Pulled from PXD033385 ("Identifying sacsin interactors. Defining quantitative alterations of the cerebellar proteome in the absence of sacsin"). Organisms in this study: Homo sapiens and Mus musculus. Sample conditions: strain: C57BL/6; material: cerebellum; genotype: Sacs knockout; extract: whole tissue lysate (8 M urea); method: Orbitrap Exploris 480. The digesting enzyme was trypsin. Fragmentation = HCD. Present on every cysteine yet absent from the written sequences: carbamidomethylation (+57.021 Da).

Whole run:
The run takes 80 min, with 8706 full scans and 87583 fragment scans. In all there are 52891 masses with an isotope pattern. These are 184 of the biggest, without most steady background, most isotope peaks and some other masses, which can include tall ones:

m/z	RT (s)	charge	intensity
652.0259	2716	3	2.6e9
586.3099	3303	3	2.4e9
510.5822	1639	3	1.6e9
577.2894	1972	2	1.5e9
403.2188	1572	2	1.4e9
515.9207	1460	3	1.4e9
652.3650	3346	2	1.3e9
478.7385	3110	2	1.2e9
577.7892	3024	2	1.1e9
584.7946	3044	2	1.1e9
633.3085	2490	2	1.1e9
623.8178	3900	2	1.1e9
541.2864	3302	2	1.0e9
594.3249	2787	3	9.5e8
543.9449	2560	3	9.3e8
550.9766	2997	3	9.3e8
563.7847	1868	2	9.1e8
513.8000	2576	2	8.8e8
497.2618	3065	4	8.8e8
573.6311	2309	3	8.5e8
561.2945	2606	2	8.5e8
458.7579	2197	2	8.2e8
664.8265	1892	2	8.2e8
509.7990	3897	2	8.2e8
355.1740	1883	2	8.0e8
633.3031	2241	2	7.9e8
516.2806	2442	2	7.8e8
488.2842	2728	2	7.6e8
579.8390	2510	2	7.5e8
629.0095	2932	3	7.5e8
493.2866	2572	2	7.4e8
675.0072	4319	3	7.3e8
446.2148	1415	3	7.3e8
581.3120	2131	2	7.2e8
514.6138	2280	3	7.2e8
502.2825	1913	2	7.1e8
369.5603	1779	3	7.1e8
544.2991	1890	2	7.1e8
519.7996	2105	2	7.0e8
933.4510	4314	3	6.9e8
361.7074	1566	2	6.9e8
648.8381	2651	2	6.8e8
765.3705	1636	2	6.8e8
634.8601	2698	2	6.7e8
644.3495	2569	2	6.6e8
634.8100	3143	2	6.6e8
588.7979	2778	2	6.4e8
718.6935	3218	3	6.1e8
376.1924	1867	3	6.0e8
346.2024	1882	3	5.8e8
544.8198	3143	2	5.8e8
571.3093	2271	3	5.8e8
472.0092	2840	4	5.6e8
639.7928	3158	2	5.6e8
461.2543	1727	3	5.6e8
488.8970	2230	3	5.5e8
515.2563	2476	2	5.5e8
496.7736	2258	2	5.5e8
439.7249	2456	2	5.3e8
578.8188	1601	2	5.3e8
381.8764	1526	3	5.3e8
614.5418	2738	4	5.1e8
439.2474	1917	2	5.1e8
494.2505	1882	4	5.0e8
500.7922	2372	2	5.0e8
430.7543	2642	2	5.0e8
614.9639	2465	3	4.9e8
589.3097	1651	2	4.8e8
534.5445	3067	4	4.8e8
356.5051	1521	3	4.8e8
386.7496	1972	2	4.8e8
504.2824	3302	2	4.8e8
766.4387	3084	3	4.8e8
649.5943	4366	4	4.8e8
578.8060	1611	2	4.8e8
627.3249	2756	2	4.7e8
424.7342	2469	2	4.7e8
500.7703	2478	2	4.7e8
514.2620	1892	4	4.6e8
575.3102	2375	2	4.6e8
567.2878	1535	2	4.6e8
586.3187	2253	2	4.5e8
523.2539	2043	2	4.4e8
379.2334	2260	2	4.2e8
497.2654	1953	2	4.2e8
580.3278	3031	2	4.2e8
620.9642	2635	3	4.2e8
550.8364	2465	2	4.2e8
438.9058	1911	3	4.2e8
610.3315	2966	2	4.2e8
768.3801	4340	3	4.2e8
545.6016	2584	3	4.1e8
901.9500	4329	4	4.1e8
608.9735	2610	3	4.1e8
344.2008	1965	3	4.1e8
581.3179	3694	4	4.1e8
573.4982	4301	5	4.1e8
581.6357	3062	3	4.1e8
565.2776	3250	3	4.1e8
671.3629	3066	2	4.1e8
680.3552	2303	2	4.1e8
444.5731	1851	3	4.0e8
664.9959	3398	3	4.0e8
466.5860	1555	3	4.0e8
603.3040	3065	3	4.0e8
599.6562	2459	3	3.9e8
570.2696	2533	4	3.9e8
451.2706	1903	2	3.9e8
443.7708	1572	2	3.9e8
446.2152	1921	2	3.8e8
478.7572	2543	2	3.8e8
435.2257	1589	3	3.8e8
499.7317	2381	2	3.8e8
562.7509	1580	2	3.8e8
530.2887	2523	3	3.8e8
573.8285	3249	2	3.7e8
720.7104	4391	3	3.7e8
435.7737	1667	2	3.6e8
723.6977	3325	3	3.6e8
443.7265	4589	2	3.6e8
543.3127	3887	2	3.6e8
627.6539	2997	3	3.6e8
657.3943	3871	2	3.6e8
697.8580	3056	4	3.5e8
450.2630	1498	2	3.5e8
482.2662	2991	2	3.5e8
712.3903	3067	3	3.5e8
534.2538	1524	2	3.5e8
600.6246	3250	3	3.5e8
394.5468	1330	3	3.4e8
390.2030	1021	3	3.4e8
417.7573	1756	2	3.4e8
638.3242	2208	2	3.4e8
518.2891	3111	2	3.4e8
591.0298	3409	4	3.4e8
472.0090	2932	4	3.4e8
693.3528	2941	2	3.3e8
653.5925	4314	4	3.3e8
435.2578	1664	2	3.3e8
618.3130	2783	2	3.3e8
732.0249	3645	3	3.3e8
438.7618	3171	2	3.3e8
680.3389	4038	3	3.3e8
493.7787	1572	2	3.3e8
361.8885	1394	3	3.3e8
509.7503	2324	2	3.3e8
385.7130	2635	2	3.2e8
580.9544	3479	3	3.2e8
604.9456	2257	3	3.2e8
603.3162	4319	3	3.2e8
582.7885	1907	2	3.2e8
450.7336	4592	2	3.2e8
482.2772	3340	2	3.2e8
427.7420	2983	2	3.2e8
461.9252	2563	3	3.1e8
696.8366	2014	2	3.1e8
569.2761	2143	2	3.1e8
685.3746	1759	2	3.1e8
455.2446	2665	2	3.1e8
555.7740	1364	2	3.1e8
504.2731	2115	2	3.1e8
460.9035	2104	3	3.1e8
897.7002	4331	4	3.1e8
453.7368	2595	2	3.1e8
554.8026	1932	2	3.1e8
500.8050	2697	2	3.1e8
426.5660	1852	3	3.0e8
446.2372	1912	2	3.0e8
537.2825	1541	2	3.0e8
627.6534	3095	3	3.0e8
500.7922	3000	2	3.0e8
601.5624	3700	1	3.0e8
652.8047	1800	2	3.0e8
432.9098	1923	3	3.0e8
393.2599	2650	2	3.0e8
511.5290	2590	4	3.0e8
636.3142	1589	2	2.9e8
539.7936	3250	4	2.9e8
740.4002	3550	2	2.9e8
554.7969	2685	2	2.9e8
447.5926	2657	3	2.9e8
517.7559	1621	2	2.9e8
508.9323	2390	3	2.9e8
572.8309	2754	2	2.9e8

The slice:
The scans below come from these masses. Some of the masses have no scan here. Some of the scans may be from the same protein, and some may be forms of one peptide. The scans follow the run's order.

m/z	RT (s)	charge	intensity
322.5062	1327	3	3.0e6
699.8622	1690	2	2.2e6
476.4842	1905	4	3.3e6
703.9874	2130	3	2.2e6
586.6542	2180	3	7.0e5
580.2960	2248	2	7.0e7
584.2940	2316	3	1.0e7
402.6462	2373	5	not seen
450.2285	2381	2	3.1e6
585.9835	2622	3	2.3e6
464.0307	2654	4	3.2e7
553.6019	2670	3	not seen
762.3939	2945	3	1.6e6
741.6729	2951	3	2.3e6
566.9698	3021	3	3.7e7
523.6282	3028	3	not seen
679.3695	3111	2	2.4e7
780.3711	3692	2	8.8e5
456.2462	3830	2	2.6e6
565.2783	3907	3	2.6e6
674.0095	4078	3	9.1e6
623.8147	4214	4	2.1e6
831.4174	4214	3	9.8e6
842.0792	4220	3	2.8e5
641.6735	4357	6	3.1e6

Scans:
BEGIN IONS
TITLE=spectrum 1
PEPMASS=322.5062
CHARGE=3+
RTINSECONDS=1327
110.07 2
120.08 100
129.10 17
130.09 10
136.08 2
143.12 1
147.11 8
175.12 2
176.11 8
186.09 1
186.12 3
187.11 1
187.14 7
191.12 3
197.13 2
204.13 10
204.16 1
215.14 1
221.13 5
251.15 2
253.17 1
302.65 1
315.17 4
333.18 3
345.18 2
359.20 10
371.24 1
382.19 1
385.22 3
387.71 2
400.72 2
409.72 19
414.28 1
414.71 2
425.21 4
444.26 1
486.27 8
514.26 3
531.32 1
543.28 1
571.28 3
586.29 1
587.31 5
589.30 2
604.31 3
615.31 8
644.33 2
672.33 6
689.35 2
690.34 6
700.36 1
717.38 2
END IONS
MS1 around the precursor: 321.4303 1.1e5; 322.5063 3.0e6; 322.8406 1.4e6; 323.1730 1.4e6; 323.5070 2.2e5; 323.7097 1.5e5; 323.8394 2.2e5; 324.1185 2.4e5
Labelled peaks:
y1	147.11
y2	204.13
y3	333.18
y5	604.31
y5++	302.65
y6	717.38
y6++	359.20
y7++	409.72
y1-H2O	129.10
y1-NH3	130.09
y2-H2O	186.12
y2-NH3	187.11
y3-H2O	315.17
y5-H2O	586.29
y6-NH3	700.36
y7-H2O++	400.72
a2	221.13
internal-TL-CO	187.14
internal-TL-H2O	197.13
internal-TL	215.14
internal-LRD	385.22
internal-TLRD	486.27
internal-LRDE	514.26
immonium F	120.08
Candidate: FTLRDEGK (prob. 0.99)

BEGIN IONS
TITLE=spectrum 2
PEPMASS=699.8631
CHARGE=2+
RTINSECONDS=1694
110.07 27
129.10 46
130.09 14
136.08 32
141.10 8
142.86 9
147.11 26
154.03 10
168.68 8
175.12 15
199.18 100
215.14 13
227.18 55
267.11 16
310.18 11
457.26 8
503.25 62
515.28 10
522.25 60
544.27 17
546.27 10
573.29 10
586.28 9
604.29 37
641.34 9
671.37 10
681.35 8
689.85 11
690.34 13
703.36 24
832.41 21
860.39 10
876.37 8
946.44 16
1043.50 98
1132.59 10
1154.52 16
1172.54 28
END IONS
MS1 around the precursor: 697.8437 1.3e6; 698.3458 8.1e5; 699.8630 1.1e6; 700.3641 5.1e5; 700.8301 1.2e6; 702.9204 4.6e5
Labelled peaks:
y1	147.11
y5	503.25
y6	604.29
y7	703.36
y8	832.41
y9	946.44
y10	1043.50
y10++	522.25
y11	1172.54
b2	227.18
y1-H2O	129.10
y1-NH3	130.09
y6-H2O	586.28
y11-H2O	1154.52
a2	199.18
Candidate: IIEPNEVTPSGDK (prob. 0.90)

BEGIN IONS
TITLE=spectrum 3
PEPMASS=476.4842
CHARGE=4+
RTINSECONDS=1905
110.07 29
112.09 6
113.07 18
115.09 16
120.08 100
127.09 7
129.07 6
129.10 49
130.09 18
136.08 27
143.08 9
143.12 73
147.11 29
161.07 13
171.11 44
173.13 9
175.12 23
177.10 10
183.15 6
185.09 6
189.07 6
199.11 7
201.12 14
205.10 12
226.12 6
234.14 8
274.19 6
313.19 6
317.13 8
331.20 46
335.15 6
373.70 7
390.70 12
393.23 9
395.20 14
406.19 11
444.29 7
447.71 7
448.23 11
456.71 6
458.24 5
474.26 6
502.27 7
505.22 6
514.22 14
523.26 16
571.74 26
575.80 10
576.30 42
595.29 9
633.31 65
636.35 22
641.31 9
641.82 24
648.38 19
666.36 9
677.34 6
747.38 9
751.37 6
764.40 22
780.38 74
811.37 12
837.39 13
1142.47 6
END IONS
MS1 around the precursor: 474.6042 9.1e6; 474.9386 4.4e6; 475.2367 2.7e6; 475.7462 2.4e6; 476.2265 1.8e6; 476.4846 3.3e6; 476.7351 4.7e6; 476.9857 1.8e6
Labelled peaks:
y1	147.11
y2	234.14
y3	331.20
y4	444.29
y6	648.38
b3	393.23
b5	595.29
b7	811.37
b7++	406.19
b8++	456.71
b9++	514.22
b10	1142.47
b10++	571.74
y1-H2O	129.10
y1-NH3	130.09
y3-H2O	313.19
b2-NH3++	120.08
b8-H2O++	447.71
b9-H2O++	505.22
immonium H	110.07
immonium R-NH3	112.09
Candidate: RVHSDSETDDIGFIPSK (prob. 0.99)

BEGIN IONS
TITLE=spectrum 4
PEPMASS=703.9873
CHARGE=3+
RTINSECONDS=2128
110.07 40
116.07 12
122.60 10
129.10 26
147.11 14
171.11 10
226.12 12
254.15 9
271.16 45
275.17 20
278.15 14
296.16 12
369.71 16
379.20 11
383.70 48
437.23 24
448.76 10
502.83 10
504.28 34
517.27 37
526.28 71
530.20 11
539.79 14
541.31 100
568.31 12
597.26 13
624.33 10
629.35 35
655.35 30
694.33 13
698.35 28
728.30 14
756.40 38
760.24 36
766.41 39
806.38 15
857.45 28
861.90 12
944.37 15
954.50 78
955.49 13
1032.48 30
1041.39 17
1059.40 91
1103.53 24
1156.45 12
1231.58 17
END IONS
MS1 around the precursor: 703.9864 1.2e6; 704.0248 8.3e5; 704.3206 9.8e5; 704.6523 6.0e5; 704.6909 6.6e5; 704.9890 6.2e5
Labelled peaks:
y5	541.31
y5++	271.16
y6	655.35
y7	756.40
y8	857.45
y9	954.50
y10++	526.28
b3	437.23
b4	597.26
b5	728.30
b7	944.37
b8	1059.40
b8++	530.20
b9	1156.45
y10-H2O++	517.27
b8-H2O	1041.39
internal-PPT	296.16
immonium H	110.07
Candidate: WLHCMTDDPPTTNPPTAR (prob. 0.99)

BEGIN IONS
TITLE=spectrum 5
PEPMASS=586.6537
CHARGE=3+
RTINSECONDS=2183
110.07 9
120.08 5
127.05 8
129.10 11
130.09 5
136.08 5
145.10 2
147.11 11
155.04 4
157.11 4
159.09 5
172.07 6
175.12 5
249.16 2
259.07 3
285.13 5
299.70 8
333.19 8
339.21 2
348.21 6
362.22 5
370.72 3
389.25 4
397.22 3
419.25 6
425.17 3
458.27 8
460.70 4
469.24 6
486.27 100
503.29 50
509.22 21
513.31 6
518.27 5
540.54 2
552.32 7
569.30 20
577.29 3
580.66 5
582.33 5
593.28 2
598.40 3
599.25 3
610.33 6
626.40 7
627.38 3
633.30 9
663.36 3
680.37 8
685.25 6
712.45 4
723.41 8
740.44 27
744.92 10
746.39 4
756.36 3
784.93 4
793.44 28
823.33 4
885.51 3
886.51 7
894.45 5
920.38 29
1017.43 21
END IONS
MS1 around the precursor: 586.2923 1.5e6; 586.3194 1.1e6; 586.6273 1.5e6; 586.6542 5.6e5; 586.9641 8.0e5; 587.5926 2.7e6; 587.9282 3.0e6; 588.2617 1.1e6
Labelled peaks:
y1	175.12
y3	389.25
y4	552.32
y5	680.37
y12++	744.92
b2	172.07
y1-H2O	157.11
y13-NH3++	784.93
b2-NH3	155.04
immonium Y	136.08
Candidate: GNPPRLQSNIQYITR selected as M+1 (prob. 0.90)

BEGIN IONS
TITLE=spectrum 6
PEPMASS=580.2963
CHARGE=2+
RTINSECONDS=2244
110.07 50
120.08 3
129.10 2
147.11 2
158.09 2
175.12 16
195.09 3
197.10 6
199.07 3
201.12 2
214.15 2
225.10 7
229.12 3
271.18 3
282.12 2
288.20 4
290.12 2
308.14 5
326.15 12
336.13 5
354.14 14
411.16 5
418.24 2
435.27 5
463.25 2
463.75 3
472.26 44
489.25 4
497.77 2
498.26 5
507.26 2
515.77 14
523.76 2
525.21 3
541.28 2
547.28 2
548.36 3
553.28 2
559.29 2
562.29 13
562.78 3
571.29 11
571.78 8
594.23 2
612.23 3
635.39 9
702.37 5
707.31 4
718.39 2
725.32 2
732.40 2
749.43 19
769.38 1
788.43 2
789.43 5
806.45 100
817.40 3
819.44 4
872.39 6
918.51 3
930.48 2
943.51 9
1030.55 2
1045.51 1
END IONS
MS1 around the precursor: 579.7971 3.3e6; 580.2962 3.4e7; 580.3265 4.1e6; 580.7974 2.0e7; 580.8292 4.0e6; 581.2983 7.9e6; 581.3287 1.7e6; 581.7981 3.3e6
Labelled peaks:
y1	175.12
y2	288.20
y3	435.27
y4	548.36
y5	635.39
y6	749.43
y7	806.45
y8	943.51
y8++	472.26
y9	1030.55
y9++	515.77
b3	354.14
b4	411.16
b5	525.21
b6	612.23
b7	725.32
b8	872.39
y1-NH3	158.09
y2-NH3	271.18
y3-NH3	418.24
y6-NH3	732.40
y7-H2O	788.43
y7-NH3	789.43
y8-H2O++	463.25
y8-NH3++	463.75
y9-NH3++	507.26
b2-H2O	199.07
b3-H2O	336.13
b6-H2O	594.23
b7-H2O	707.31
a3	326.15
prec-H2O++	571.29
prec-NH3++	571.78
internal-HG	195.09
internal-SH-CO	197.10
internal-SL	201.12
internal-SH	225.10
internal-SHG	282.12
immonium H	110.07
immonium F	120.08
Candidate: (ac)-SSHGNSLFLR (prob. 0.99)

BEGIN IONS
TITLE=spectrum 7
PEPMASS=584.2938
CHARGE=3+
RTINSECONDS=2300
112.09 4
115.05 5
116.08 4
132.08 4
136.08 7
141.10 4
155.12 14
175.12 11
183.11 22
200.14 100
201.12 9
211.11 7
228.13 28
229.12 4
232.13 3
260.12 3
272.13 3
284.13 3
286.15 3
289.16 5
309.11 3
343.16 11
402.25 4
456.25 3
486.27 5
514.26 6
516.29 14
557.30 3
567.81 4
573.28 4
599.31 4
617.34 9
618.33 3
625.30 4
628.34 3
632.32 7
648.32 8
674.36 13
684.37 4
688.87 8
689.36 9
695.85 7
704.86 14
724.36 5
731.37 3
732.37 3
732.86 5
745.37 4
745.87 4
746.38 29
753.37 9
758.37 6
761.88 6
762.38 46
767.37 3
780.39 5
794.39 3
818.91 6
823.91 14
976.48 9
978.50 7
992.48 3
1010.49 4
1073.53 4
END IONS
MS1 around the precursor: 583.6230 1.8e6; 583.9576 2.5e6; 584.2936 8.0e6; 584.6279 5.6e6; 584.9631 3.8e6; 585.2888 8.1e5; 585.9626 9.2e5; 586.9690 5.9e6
Labelled peaks:
y1	175.12
y11++	648.32
y12++	704.86
y13++	762.38
y14++	818.91
b2	115.05
b3	228.13
b4	343.16
b5	456.25
b6	557.30
y12-H2O++	695.85
y13-H2O++	753.37
a3	200.14
internal-SL-H2O	183.11
internal-SL	201.12
internal-LD	229.12
immonium R-NH3	112.09
Candidate: GGLDLTTQSLTVETCR (prob. 0.90)

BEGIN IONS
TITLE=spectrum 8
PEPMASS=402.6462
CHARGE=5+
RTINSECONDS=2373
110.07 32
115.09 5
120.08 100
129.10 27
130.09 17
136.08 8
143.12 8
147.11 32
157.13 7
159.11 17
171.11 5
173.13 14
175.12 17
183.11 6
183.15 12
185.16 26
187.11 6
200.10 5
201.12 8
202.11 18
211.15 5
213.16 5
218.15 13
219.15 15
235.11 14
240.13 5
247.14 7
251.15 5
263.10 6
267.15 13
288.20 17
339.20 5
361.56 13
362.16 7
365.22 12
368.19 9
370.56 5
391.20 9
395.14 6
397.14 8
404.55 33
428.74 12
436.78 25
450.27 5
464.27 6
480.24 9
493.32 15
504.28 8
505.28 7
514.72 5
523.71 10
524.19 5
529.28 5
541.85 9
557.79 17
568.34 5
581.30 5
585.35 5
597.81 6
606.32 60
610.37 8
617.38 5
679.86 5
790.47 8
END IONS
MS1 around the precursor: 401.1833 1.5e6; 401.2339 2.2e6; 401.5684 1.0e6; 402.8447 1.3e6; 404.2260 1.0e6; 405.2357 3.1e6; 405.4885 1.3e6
Labelled peaks:
y1	175.12
y7++	436.78
y8++	493.32
y9++	541.85
y9+++	361.56
y10++	610.37
b6++	339.20
b7	790.47
b8++	464.27
b9-NH3++	504.28
immonium H	110.07
immonium F	120.08
Candidate: RLQAAHLHPIAIFIRPR (prob. 0.90)

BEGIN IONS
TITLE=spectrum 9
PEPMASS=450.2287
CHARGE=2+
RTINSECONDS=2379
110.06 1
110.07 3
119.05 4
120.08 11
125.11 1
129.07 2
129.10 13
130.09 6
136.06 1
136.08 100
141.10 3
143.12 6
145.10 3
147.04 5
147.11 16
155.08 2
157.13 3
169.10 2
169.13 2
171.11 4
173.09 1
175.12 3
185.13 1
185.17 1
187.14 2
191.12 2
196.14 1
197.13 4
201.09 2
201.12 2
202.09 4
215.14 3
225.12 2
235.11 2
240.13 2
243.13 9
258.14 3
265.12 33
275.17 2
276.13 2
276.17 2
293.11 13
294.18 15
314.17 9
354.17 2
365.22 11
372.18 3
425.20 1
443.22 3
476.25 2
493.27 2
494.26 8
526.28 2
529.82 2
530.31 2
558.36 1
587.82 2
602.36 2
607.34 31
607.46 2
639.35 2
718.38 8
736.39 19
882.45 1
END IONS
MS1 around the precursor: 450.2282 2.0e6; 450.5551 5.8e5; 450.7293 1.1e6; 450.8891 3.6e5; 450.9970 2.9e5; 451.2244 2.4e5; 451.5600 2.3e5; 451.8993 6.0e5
Labelled peaks:
y1	147.11
y2	294.18
y3	365.22
y4	494.26
y5	607.34
y6	736.39
b2	293.11
y1-H2O	129.10
y1-NH3	130.09
y2-H2O	276.17
y4-H2O	476.25
y6-H2O	718.38
a2	265.12
internal-EA-CO	173.09
internal-EA	201.09
internal-EL-CO	215.14
internal-EL-H2O	225.12
internal-EL	243.13
internal-LEA	314.17
internal-ELE-H2O	354.17
internal-ELE	372.18
internal-ELEA	443.22
immonium F	120.08
immonium Y	136.08
Candidate: YELEAFK (prob. 0.99)

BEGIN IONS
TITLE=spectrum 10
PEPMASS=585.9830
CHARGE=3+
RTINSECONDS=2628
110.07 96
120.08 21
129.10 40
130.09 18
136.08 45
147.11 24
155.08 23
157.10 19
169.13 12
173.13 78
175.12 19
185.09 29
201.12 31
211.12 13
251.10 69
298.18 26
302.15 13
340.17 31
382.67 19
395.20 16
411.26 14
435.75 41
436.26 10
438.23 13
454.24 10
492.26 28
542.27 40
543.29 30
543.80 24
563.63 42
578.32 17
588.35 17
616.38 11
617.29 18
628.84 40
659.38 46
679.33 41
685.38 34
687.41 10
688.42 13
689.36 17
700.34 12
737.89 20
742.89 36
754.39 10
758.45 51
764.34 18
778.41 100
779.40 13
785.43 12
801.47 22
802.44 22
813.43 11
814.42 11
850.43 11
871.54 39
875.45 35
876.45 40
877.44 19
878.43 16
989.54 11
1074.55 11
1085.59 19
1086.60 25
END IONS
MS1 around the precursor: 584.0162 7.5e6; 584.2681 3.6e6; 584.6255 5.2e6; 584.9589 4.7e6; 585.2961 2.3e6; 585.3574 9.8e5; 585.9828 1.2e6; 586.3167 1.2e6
Labelled peaks:
y1	175.12
y7++	435.75
y10++	578.32
y11++	628.84
y12++	685.38
y13++	742.89
y14++	778.41
b2	201.12
y6-NH3	754.39
a2	173.13
internal-VPT	298.18
Candidate: SLADLTAVDVPTRQNR (prob. 0.90)

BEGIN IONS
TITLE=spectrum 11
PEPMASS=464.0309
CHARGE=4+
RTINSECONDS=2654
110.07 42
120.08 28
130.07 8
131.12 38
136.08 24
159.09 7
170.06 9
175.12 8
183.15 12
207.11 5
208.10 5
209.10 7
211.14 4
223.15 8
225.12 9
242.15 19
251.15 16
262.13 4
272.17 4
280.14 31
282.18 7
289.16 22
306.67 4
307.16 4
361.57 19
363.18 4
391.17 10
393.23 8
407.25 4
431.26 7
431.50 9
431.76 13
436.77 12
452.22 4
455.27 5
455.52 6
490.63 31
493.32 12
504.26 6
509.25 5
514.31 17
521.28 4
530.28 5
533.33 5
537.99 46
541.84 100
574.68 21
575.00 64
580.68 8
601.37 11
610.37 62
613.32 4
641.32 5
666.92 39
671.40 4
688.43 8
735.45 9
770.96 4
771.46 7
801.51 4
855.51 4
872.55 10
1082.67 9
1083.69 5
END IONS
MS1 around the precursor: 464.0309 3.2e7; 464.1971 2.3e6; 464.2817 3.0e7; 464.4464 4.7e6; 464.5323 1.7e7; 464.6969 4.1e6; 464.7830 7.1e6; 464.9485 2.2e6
Against scan 8, the neutral mass is about 156.10 Da lighter. Recurring here: that scan's y1, y7++, y8++, y9++, y9+++ and y10++.
Labelled peaks:
y1	175.12
y2	272.17
y5	688.43
y6	801.51
y7	872.55
y7++	436.77
y8++	493.32
y9	1082.67
y9++	541.84
y9+++	361.57
y10++	610.37
y10+++	407.25
y11++	666.92
y12++	735.45
y12+++	490.63
y13++	770.96
y13+++	514.31
y14+++	537.99
y15+++	580.68
b2	242.15
b5	521.28
y5-NH3	671.40
y7-NH3	855.51
y9-NH3++	533.33
b2-NH3	225.12
b5-NH3	504.26
internal-PI-CO	183.15
internal-AH	209.10
internal-PI	211.14
internal-HL-CO	223.15
internal-HL	251.15
internal-AAH	280.14
internal-PIA	282.18
immonium H	110.07
immonium F	120.08
y13++ isotope	771.46
Candidate: LQAAHLHPIAIFIRPR (prob. 0.99)

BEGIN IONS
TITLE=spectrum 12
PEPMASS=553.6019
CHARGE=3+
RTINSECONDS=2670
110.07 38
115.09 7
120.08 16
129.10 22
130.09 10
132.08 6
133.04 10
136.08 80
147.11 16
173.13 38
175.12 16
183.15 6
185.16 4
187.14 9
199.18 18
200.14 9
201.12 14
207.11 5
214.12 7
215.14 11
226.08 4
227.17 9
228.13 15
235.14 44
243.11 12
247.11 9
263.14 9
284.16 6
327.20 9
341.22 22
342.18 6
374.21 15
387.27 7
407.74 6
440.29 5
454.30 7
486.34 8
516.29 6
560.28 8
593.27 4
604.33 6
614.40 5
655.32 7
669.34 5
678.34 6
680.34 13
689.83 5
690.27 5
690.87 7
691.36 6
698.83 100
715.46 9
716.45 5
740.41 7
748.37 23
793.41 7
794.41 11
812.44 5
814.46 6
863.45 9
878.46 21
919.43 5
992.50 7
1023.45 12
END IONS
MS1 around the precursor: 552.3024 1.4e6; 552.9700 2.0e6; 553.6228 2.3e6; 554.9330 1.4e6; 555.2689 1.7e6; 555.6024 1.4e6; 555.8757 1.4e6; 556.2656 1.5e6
Labelled peaks:
y1	175.12
y3	374.21
y5	560.28
y8	919.43
y11++	655.32
y12++	698.83
y13++	748.37
b2	263.14
y12-H2O++	689.83
a2	235.14
immonium F	120.08
immonium Y	136.08
Candidate: YVSFSRDLMADAQR (prob. 0.99)

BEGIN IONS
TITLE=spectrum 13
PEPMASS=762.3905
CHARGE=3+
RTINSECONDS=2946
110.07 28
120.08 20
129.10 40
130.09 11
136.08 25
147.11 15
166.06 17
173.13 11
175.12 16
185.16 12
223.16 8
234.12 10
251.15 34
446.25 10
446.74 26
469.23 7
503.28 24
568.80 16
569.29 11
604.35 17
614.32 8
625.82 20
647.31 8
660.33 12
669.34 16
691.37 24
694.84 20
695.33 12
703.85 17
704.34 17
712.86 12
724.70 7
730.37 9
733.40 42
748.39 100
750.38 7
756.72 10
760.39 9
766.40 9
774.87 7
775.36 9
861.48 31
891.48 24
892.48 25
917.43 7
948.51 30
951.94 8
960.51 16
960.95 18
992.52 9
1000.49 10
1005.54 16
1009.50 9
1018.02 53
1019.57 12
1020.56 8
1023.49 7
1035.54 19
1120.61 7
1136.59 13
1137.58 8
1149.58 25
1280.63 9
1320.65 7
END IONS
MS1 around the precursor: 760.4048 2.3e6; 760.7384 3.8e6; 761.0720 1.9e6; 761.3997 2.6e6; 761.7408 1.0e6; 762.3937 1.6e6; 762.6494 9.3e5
Labelled peaks:
y1	175.12
y6	604.35
y7	691.37
y8	748.39
y9	861.48
y10	948.51
y11	1035.54
y12	1149.58
y13	1280.63
y18++	960.51
y19++	1018.02
y20+++	724.70
b2	251.15
b7++	446.74
b8	1005.54
b8++	503.28
b9	1136.59
b9++	568.80
b10++	625.82
b11++	669.34
b12++	712.86
y19-NH3++	1009.50
b11-NH3	1320.65
b11-H2O++	660.33
b12-H2O++	703.85
b12-NH3++	704.34
b13-H2O++	760.39
a2	223.16
prec-NH3+++	756.72
immonium H	110.07
Candidate: IHDLREQLMNSSLGSGTASLR (prob. 0.99)

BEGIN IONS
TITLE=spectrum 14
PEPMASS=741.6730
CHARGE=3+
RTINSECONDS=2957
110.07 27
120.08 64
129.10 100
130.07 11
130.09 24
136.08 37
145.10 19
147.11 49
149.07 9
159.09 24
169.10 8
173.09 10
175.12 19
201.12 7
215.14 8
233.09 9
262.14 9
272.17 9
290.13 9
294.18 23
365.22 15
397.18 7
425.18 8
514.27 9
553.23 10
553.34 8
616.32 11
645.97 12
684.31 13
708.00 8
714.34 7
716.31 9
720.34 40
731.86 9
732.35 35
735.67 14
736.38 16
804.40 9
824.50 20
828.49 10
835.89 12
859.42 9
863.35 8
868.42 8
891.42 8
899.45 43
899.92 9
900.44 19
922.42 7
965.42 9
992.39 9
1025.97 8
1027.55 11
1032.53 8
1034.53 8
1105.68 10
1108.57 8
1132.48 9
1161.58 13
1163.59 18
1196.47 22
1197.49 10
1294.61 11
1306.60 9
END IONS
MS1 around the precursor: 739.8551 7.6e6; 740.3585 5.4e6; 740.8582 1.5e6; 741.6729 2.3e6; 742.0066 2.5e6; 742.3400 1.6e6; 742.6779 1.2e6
Compared with scan 9, the neutral mass is about 1323.55 Da heavier. Recurring here: that scan's y1, y2, y3 and y6.
Labelled peaks:
y1	147.11
y2	294.18
y3	365.22
y6	736.38
y7	899.45
y8	1027.55
y8++	514.27
y10++	616.32
y13++	835.89
y14++	899.92
y15+++	645.97
y16++	1025.97
y16+++	684.31
b2	173.09
b4	425.18
b5	553.23
b6	716.31
b7	863.35
b8	992.39
b10	1196.47
b16++	965.42
y1-H2O	129.10
y1-NH3	130.09
y14-NH3++	891.42
b10-CH4SO	1132.48
a2	145.10
a4	397.18
prec-CH4SO+++	720.34
prec-H2O+++	735.67
immonium H	110.07
immonium F	120.08
immonium Y	136.08
Candidate: TADHQYM(ox)EGFKYELEAFK (prob. 0.99)

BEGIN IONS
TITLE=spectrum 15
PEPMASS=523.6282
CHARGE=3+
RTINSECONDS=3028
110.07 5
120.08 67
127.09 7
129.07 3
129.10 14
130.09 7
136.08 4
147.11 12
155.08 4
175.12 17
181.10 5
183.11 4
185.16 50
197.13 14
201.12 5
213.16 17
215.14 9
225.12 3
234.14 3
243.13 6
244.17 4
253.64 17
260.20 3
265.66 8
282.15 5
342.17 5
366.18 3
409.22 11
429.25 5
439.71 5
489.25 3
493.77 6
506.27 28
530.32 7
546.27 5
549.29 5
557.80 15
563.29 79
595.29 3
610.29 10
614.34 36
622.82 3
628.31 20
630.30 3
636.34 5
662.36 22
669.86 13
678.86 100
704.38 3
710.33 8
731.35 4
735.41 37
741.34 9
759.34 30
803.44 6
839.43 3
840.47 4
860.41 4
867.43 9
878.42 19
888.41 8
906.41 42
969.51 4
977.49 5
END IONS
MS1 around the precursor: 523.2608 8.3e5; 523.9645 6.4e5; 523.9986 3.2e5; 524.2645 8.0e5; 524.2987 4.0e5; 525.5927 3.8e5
Labelled peaks:
y1	175.12
y4	530.32
y4++	265.66
y7++	429.25
y8++	493.77
y9++	557.80
y10++	614.34
y11++	678.86
y12++	735.41
b2	213.16
b11++	662.36
y7-NH3	840.47
y8-NH3	969.51
y9-NH3++	549.29
y11-H2O++	669.86
a2	185.16
internal-LE-CO	215.14
internal-LE-H2O	225.12
internal-LE	243.13
Candidate: VLELQEVIDRQAR (prob. 0.99)

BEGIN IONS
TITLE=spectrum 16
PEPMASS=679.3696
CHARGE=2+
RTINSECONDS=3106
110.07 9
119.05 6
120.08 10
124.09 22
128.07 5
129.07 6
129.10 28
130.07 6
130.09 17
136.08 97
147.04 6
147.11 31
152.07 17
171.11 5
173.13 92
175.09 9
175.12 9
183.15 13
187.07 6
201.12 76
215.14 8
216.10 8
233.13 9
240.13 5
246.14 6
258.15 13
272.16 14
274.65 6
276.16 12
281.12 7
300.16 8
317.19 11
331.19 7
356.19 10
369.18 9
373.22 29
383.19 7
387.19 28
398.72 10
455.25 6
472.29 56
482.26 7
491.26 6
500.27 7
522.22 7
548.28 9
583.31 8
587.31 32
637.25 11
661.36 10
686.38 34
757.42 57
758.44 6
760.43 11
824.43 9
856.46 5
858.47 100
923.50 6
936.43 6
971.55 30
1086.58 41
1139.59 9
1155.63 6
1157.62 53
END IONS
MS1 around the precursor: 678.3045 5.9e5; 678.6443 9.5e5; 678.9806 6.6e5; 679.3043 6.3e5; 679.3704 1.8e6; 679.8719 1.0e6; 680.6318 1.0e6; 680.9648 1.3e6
Labelled peaks:
y1	175.12
y3	373.22
y4	472.29
y5	587.31
y6	686.38
y7	757.42
y8	858.47
y9	971.55
y10	1086.58
y11	1157.62
b2	201.12
b3	272.16
b4	387.19
b5	500.27
y3-NH3	356.19
b4-H2O	369.18
b5-H2O	482.26
b6-H2O	583.31
a2	173.13
internal-AV	171.11
internal-AD	187.07
internal-LT	215.14
internal-LAD	300.16
Candidate: SLADLTAVDVPTR (prob. 0.99)

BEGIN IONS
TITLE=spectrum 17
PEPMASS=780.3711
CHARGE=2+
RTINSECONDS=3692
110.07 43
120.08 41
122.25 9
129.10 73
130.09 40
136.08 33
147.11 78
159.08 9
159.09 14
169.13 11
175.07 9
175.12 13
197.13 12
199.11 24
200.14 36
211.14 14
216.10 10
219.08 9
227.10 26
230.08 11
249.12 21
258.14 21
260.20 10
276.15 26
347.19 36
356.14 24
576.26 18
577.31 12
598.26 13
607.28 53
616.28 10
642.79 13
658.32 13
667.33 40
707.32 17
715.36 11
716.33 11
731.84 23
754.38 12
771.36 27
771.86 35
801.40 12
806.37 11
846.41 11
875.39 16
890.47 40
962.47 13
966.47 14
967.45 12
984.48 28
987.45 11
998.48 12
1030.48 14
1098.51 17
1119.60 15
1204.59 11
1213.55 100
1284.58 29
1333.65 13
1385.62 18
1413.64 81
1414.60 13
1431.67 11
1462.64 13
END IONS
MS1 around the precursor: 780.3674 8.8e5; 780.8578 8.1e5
Labelled peaks:
y1	147.11
y2	276.15
y3	347.19
y5	576.26
y7	806.37
y8	962.47
y10	1204.59
y11	1333.65
y11++	667.33
y12++	731.84
b2	227.10
b3	356.14
b5	598.26
b6	754.38
b8	984.48
b9	1098.51
b10	1213.55
b10++	607.28
b11	1284.58
b11++	642.79
b12	1413.64
b12++	707.32
y1-H2O	129.10
y1-NH3	130.09
y2-H2O	258.14
y11-H2O++	658.32
b8-H2O	966.47
b8-NH3	967.45
a2	199.11
prec-H2O++	771.36
prec-NH3++	771.86
Candidate: PEEIERMVNDAEK (prob. 0.99)

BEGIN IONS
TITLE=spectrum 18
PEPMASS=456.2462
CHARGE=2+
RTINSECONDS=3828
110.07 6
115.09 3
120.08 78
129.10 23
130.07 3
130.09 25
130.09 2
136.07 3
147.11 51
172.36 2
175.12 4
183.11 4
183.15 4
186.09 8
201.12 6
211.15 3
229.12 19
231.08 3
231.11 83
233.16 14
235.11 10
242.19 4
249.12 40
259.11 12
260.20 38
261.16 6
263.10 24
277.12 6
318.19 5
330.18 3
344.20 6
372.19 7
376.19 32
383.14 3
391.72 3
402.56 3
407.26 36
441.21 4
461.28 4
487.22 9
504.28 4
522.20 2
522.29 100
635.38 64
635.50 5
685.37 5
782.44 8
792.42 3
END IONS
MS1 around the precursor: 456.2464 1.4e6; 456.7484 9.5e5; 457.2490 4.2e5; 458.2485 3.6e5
Labelled peaks:
y1	147.11
y2	260.20
y3	407.26
y4	522.29
y5	635.38
y5++	318.19
y6	782.44
b2	277.12
y1-H2O	129.10
y1-NH3	130.09
y2-H2O	242.19
y4-H2O	504.28
b2-H2O	259.11
b3-H2O	372.19
b4-H2O	487.22
a2	249.12
internal-ID-CO	201.12
internal-ID	229.12
internal-FI-CO	233.16
internal-DF-CO	235.11
internal-FI	261.16
internal-DF	263.10
internal-FID	376.19
immonium F	120.08
Candidate: EFIDFLK (prob. 0.99)

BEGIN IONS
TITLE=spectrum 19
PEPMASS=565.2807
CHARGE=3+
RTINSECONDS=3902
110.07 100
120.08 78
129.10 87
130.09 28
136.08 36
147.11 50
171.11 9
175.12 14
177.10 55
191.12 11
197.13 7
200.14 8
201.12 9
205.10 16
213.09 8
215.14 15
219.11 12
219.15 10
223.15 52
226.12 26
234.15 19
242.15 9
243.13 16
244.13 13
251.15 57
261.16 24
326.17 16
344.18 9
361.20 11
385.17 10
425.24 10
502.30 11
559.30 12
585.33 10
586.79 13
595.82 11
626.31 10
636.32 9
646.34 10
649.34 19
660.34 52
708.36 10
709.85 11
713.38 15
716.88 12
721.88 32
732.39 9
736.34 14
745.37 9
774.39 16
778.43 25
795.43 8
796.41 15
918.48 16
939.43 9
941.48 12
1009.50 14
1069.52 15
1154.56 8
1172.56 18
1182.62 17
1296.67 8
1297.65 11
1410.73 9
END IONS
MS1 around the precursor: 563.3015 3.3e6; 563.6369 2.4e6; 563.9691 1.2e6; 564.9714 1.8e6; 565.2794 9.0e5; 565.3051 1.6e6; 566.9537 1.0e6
Labelled peaks:
y1	147.11
y2	234.15
y8	1009.50
y9	1172.56
y9++	586.79
y10++	636.32
y11++	709.85
y12++	745.37
b2	205.10
y1-H2O	129.10
y1-NH3	130.09
y9-H2O	1154.56
a2	177.10
immonium F	120.08
immonium Y	136.08
Candidate: GFAFVYFERIDDSK (prob. 0.90)

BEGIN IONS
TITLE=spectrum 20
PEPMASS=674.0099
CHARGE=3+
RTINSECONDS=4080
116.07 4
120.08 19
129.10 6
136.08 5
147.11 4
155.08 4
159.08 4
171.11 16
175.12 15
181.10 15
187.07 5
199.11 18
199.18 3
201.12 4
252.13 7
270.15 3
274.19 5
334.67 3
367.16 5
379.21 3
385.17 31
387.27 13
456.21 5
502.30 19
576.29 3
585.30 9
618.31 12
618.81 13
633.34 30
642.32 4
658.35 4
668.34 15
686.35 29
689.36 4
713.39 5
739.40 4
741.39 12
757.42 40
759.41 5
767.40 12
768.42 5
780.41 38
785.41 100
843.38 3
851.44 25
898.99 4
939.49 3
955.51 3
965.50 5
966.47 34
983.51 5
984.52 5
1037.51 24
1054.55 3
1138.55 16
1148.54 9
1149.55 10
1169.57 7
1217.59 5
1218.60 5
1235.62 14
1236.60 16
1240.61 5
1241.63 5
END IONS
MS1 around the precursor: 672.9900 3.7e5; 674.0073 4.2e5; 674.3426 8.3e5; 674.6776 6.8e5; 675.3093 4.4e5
Labelled peaks:
y1	175.12
y2	274.19
y3	387.27
y4	502.30
y5	633.34
y6	780.41
y7	851.44
y8	966.47
y9	1037.51
y10	1138.55
y11	1235.62
y11++	618.31
b2	187.07
b5	585.30
b6	686.35
b7	785.41
b9	983.51
b10	1054.55
b11	1169.57
b12	1240.61
y11-H2O	1217.59
b6-H2O++	334.67
b7-H2O	767.40
b9-H2O	965.50
b11-H2O++	576.29
a2	159.08
a6	658.35
a7	757.42
prec-NH3+++	668.34
internal-PT-CO	171.11
internal-PT-H2O	181.10
internal-PT	199.11
internal-TV	201.12
internal-PTA-H2O	252.13
internal-PTA	270.15
internal-PTAD	385.17
internal-PTADA	456.21
immonium F	120.08
y11++ isotope	618.81
b9 isotope	984.52
y11-H2O isotope	1218.60
Candidate: EGRIETVPTADAFMDLVR (prob. 0.99)

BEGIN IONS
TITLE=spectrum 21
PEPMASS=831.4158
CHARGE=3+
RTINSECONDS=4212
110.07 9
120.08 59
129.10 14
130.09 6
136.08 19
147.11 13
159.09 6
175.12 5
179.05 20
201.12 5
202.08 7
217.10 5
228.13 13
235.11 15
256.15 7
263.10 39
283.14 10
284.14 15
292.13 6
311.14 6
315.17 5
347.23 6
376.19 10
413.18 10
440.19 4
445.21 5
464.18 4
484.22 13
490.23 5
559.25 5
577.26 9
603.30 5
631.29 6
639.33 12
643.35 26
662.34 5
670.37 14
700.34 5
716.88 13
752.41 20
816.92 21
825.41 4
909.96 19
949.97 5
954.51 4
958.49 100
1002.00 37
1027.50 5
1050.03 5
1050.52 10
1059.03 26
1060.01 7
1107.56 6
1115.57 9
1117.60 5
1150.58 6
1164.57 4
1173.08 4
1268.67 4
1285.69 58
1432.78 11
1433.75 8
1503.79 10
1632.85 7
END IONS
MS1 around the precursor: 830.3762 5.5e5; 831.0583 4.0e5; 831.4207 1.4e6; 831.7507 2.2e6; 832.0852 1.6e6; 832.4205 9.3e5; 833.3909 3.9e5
Labelled peaks:
y1	147.11
y3	347.23
y6	670.37
y9	1117.60
y11	1285.69
y11++	643.35
y12	1432.78
y12++	716.88
y13	1503.79
y13++	752.41
y14	1632.85
y14++	816.92
y15++	909.96
y16++	958.49
y17++	1002.00
y18++	1059.03
y19++	1115.57
y20++	1173.08
b2	263.10
b3	376.19
b4	490.23
b5	577.26
y1-H2O	129.10
y1-NH3	130.09
y11-NH3	1268.67
y16-NH3++	949.97
y18-H2O++	1050.03
y18-NH3++	1050.52
b5-H2O	559.25
b20-H2O++	1164.57
a2	235.11
prec-H2O+++	825.41
internal-SL	201.12
internal-NS	202.08
internal-LN	228.13
internal-PW-CO	256.15
internal-PW	284.14
internal-LNS	315.17
internal-PWE	413.18
internal-EAFP	445.21
internal-PWEA	484.22
immonium F	120.08
immonium Y	136.08
immonium W	159.09
Candidate: FDLNSPWEAFPAYRQPPESLK (prob. 0.99)

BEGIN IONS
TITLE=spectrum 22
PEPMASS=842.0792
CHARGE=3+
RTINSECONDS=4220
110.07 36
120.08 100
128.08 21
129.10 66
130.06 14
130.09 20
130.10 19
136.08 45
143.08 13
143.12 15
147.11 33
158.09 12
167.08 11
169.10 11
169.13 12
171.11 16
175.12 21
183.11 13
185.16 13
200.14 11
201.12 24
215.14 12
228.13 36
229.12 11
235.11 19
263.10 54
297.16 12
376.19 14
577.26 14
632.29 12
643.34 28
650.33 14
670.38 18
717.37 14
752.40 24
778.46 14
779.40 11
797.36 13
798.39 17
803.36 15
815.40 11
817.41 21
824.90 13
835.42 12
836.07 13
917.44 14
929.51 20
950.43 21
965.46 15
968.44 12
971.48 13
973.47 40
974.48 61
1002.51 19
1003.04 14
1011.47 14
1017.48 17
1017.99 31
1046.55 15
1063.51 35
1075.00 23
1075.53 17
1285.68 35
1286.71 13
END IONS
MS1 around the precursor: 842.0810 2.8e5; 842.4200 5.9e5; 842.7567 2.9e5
Labelled peaks:
y1	147.11
y6	670.38
y11	1285.68
y11++	643.34
y13++	752.40
y16++	974.48
y17++	1017.99
y18++	1075.00
b2	263.10
b3	376.19
b5	577.26
y1-H2O	129.10
y1-NH3	130.09
y15-NH3++	917.44
y16-H2O++	965.46
a2	235.11
prec-H2O+++	836.07
immonium F	120.08
immonium Y	136.08
Candidate: FDLNSPW(diox)EAFPAYRQPPESLK (prob. 0.40)

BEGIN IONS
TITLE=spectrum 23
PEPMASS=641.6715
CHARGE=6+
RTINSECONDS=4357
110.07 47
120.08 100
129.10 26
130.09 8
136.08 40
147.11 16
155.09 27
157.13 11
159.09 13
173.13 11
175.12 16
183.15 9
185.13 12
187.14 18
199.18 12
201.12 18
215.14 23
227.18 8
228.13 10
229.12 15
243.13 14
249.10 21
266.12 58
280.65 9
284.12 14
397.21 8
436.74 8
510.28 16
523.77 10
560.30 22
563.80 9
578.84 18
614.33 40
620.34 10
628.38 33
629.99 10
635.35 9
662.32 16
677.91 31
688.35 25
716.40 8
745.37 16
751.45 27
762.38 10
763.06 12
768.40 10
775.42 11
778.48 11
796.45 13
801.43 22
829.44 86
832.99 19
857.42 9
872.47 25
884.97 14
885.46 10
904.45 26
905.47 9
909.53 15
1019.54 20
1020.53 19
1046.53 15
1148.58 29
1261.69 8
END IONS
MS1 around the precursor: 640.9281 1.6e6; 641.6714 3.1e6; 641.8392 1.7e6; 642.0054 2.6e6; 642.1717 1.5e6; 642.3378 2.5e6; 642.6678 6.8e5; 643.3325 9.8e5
Labelled peaks: nothing assigned
Candidate: none found

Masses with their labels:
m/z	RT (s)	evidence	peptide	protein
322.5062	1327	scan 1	FTLRDEGK	Gspt1 (or a close relative)
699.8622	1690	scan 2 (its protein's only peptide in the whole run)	IIEPNEVTPSGDK	Xpnpep1 (rests on one peptide)
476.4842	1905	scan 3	RVHSDSETDDIGFIPSK	Dlg4
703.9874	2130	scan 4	WLHCMTDDPPTTNPPTAR	Ndufa12
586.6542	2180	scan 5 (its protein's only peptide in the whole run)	GNPPRLQSNIQYITR selected as M+1	Rabgef1 (rests on one peptide)
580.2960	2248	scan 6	(ac)-SSHGNSLFLR	Slc1a6
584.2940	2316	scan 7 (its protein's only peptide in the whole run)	GGLDLTTQSLTVETCR	Lrrc45 (rests on one peptide)
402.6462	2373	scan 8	RLQAAHLHPIAIFIRPR	Dlg4
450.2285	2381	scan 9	YELEAFK	Cdc37
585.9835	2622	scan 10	SLADLTAVDVPTRQNR	Ndufs3
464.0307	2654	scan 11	LQAAHLHPIAIFIRPR	Dlg4
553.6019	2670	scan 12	YVSFSRDLMADAQR	Arsa
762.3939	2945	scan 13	IHDLREQLMNSSLGSGTASLR	Dlg4
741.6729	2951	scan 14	TADHQYM(ox)EGFKYELEAFK	Cdc37
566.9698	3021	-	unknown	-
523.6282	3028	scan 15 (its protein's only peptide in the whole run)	VLELQEVIDRQAR	Ppfia1 (rests on one peptide)
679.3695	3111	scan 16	SLADLTAVDVPTR	Ndufs3
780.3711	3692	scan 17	PEEIERMVNDAEK	Hspa5
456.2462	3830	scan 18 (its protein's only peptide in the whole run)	EFIDFLK	Rabgef1 (rests on one peptide)
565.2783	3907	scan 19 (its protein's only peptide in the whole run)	GFAFVYFERIDDSK	Tra2a (rests on one peptide)
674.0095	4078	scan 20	EGRIETVPTADAFMDLVR	Slc1a6
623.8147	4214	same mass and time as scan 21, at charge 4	FDLNSPWEAFPAYRQPPESLK	Ndufs3
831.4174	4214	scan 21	FDLNSPWEAFPAYRQPPESLK	Ndufs3
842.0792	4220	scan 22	FDLNSPW(diox)EAFPAYRQPPESLK (only a guess)	Ndufs3, if the peptide is right
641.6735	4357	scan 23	unknown	-

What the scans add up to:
- Scans 3, 8, 11 and 13: 4 peptides of Disks large homolog 4 (Dlg4, Q62108). These scans cover residues 404-424, 475-491 and 637-653 of its 724 residues.
- Scans 5 and 18: 2 peptides of Rab5 GDP/GTP exchange factor (Rabgef1, Q9JM13). These scans cover residues 141-147 and 326-340 of its 491 residues.
- Scans 6 and 20: 2 peptides of Excitatory amino acid transporter 4 (Slc1a6, O35544). These scans cover residues 2-11 and 163-180 of its 561 residues.
- Scans 9 and 14: 2 peptides of Hsp90 co-chaperone Cdc37 (Cdc37, Q61081). These scans cover residues 244-261 of its 379 residues.
- Scans 10, 16 and 21: 3 peptides of NADH dehydrogenase [ubiquinone] iron-sulfur protein 3, mitochondrial (Ndufs3, Q9DCT2). These scans cover residues 109-124 and 232-252 of its 263 residues. Scan 22 may belong here too.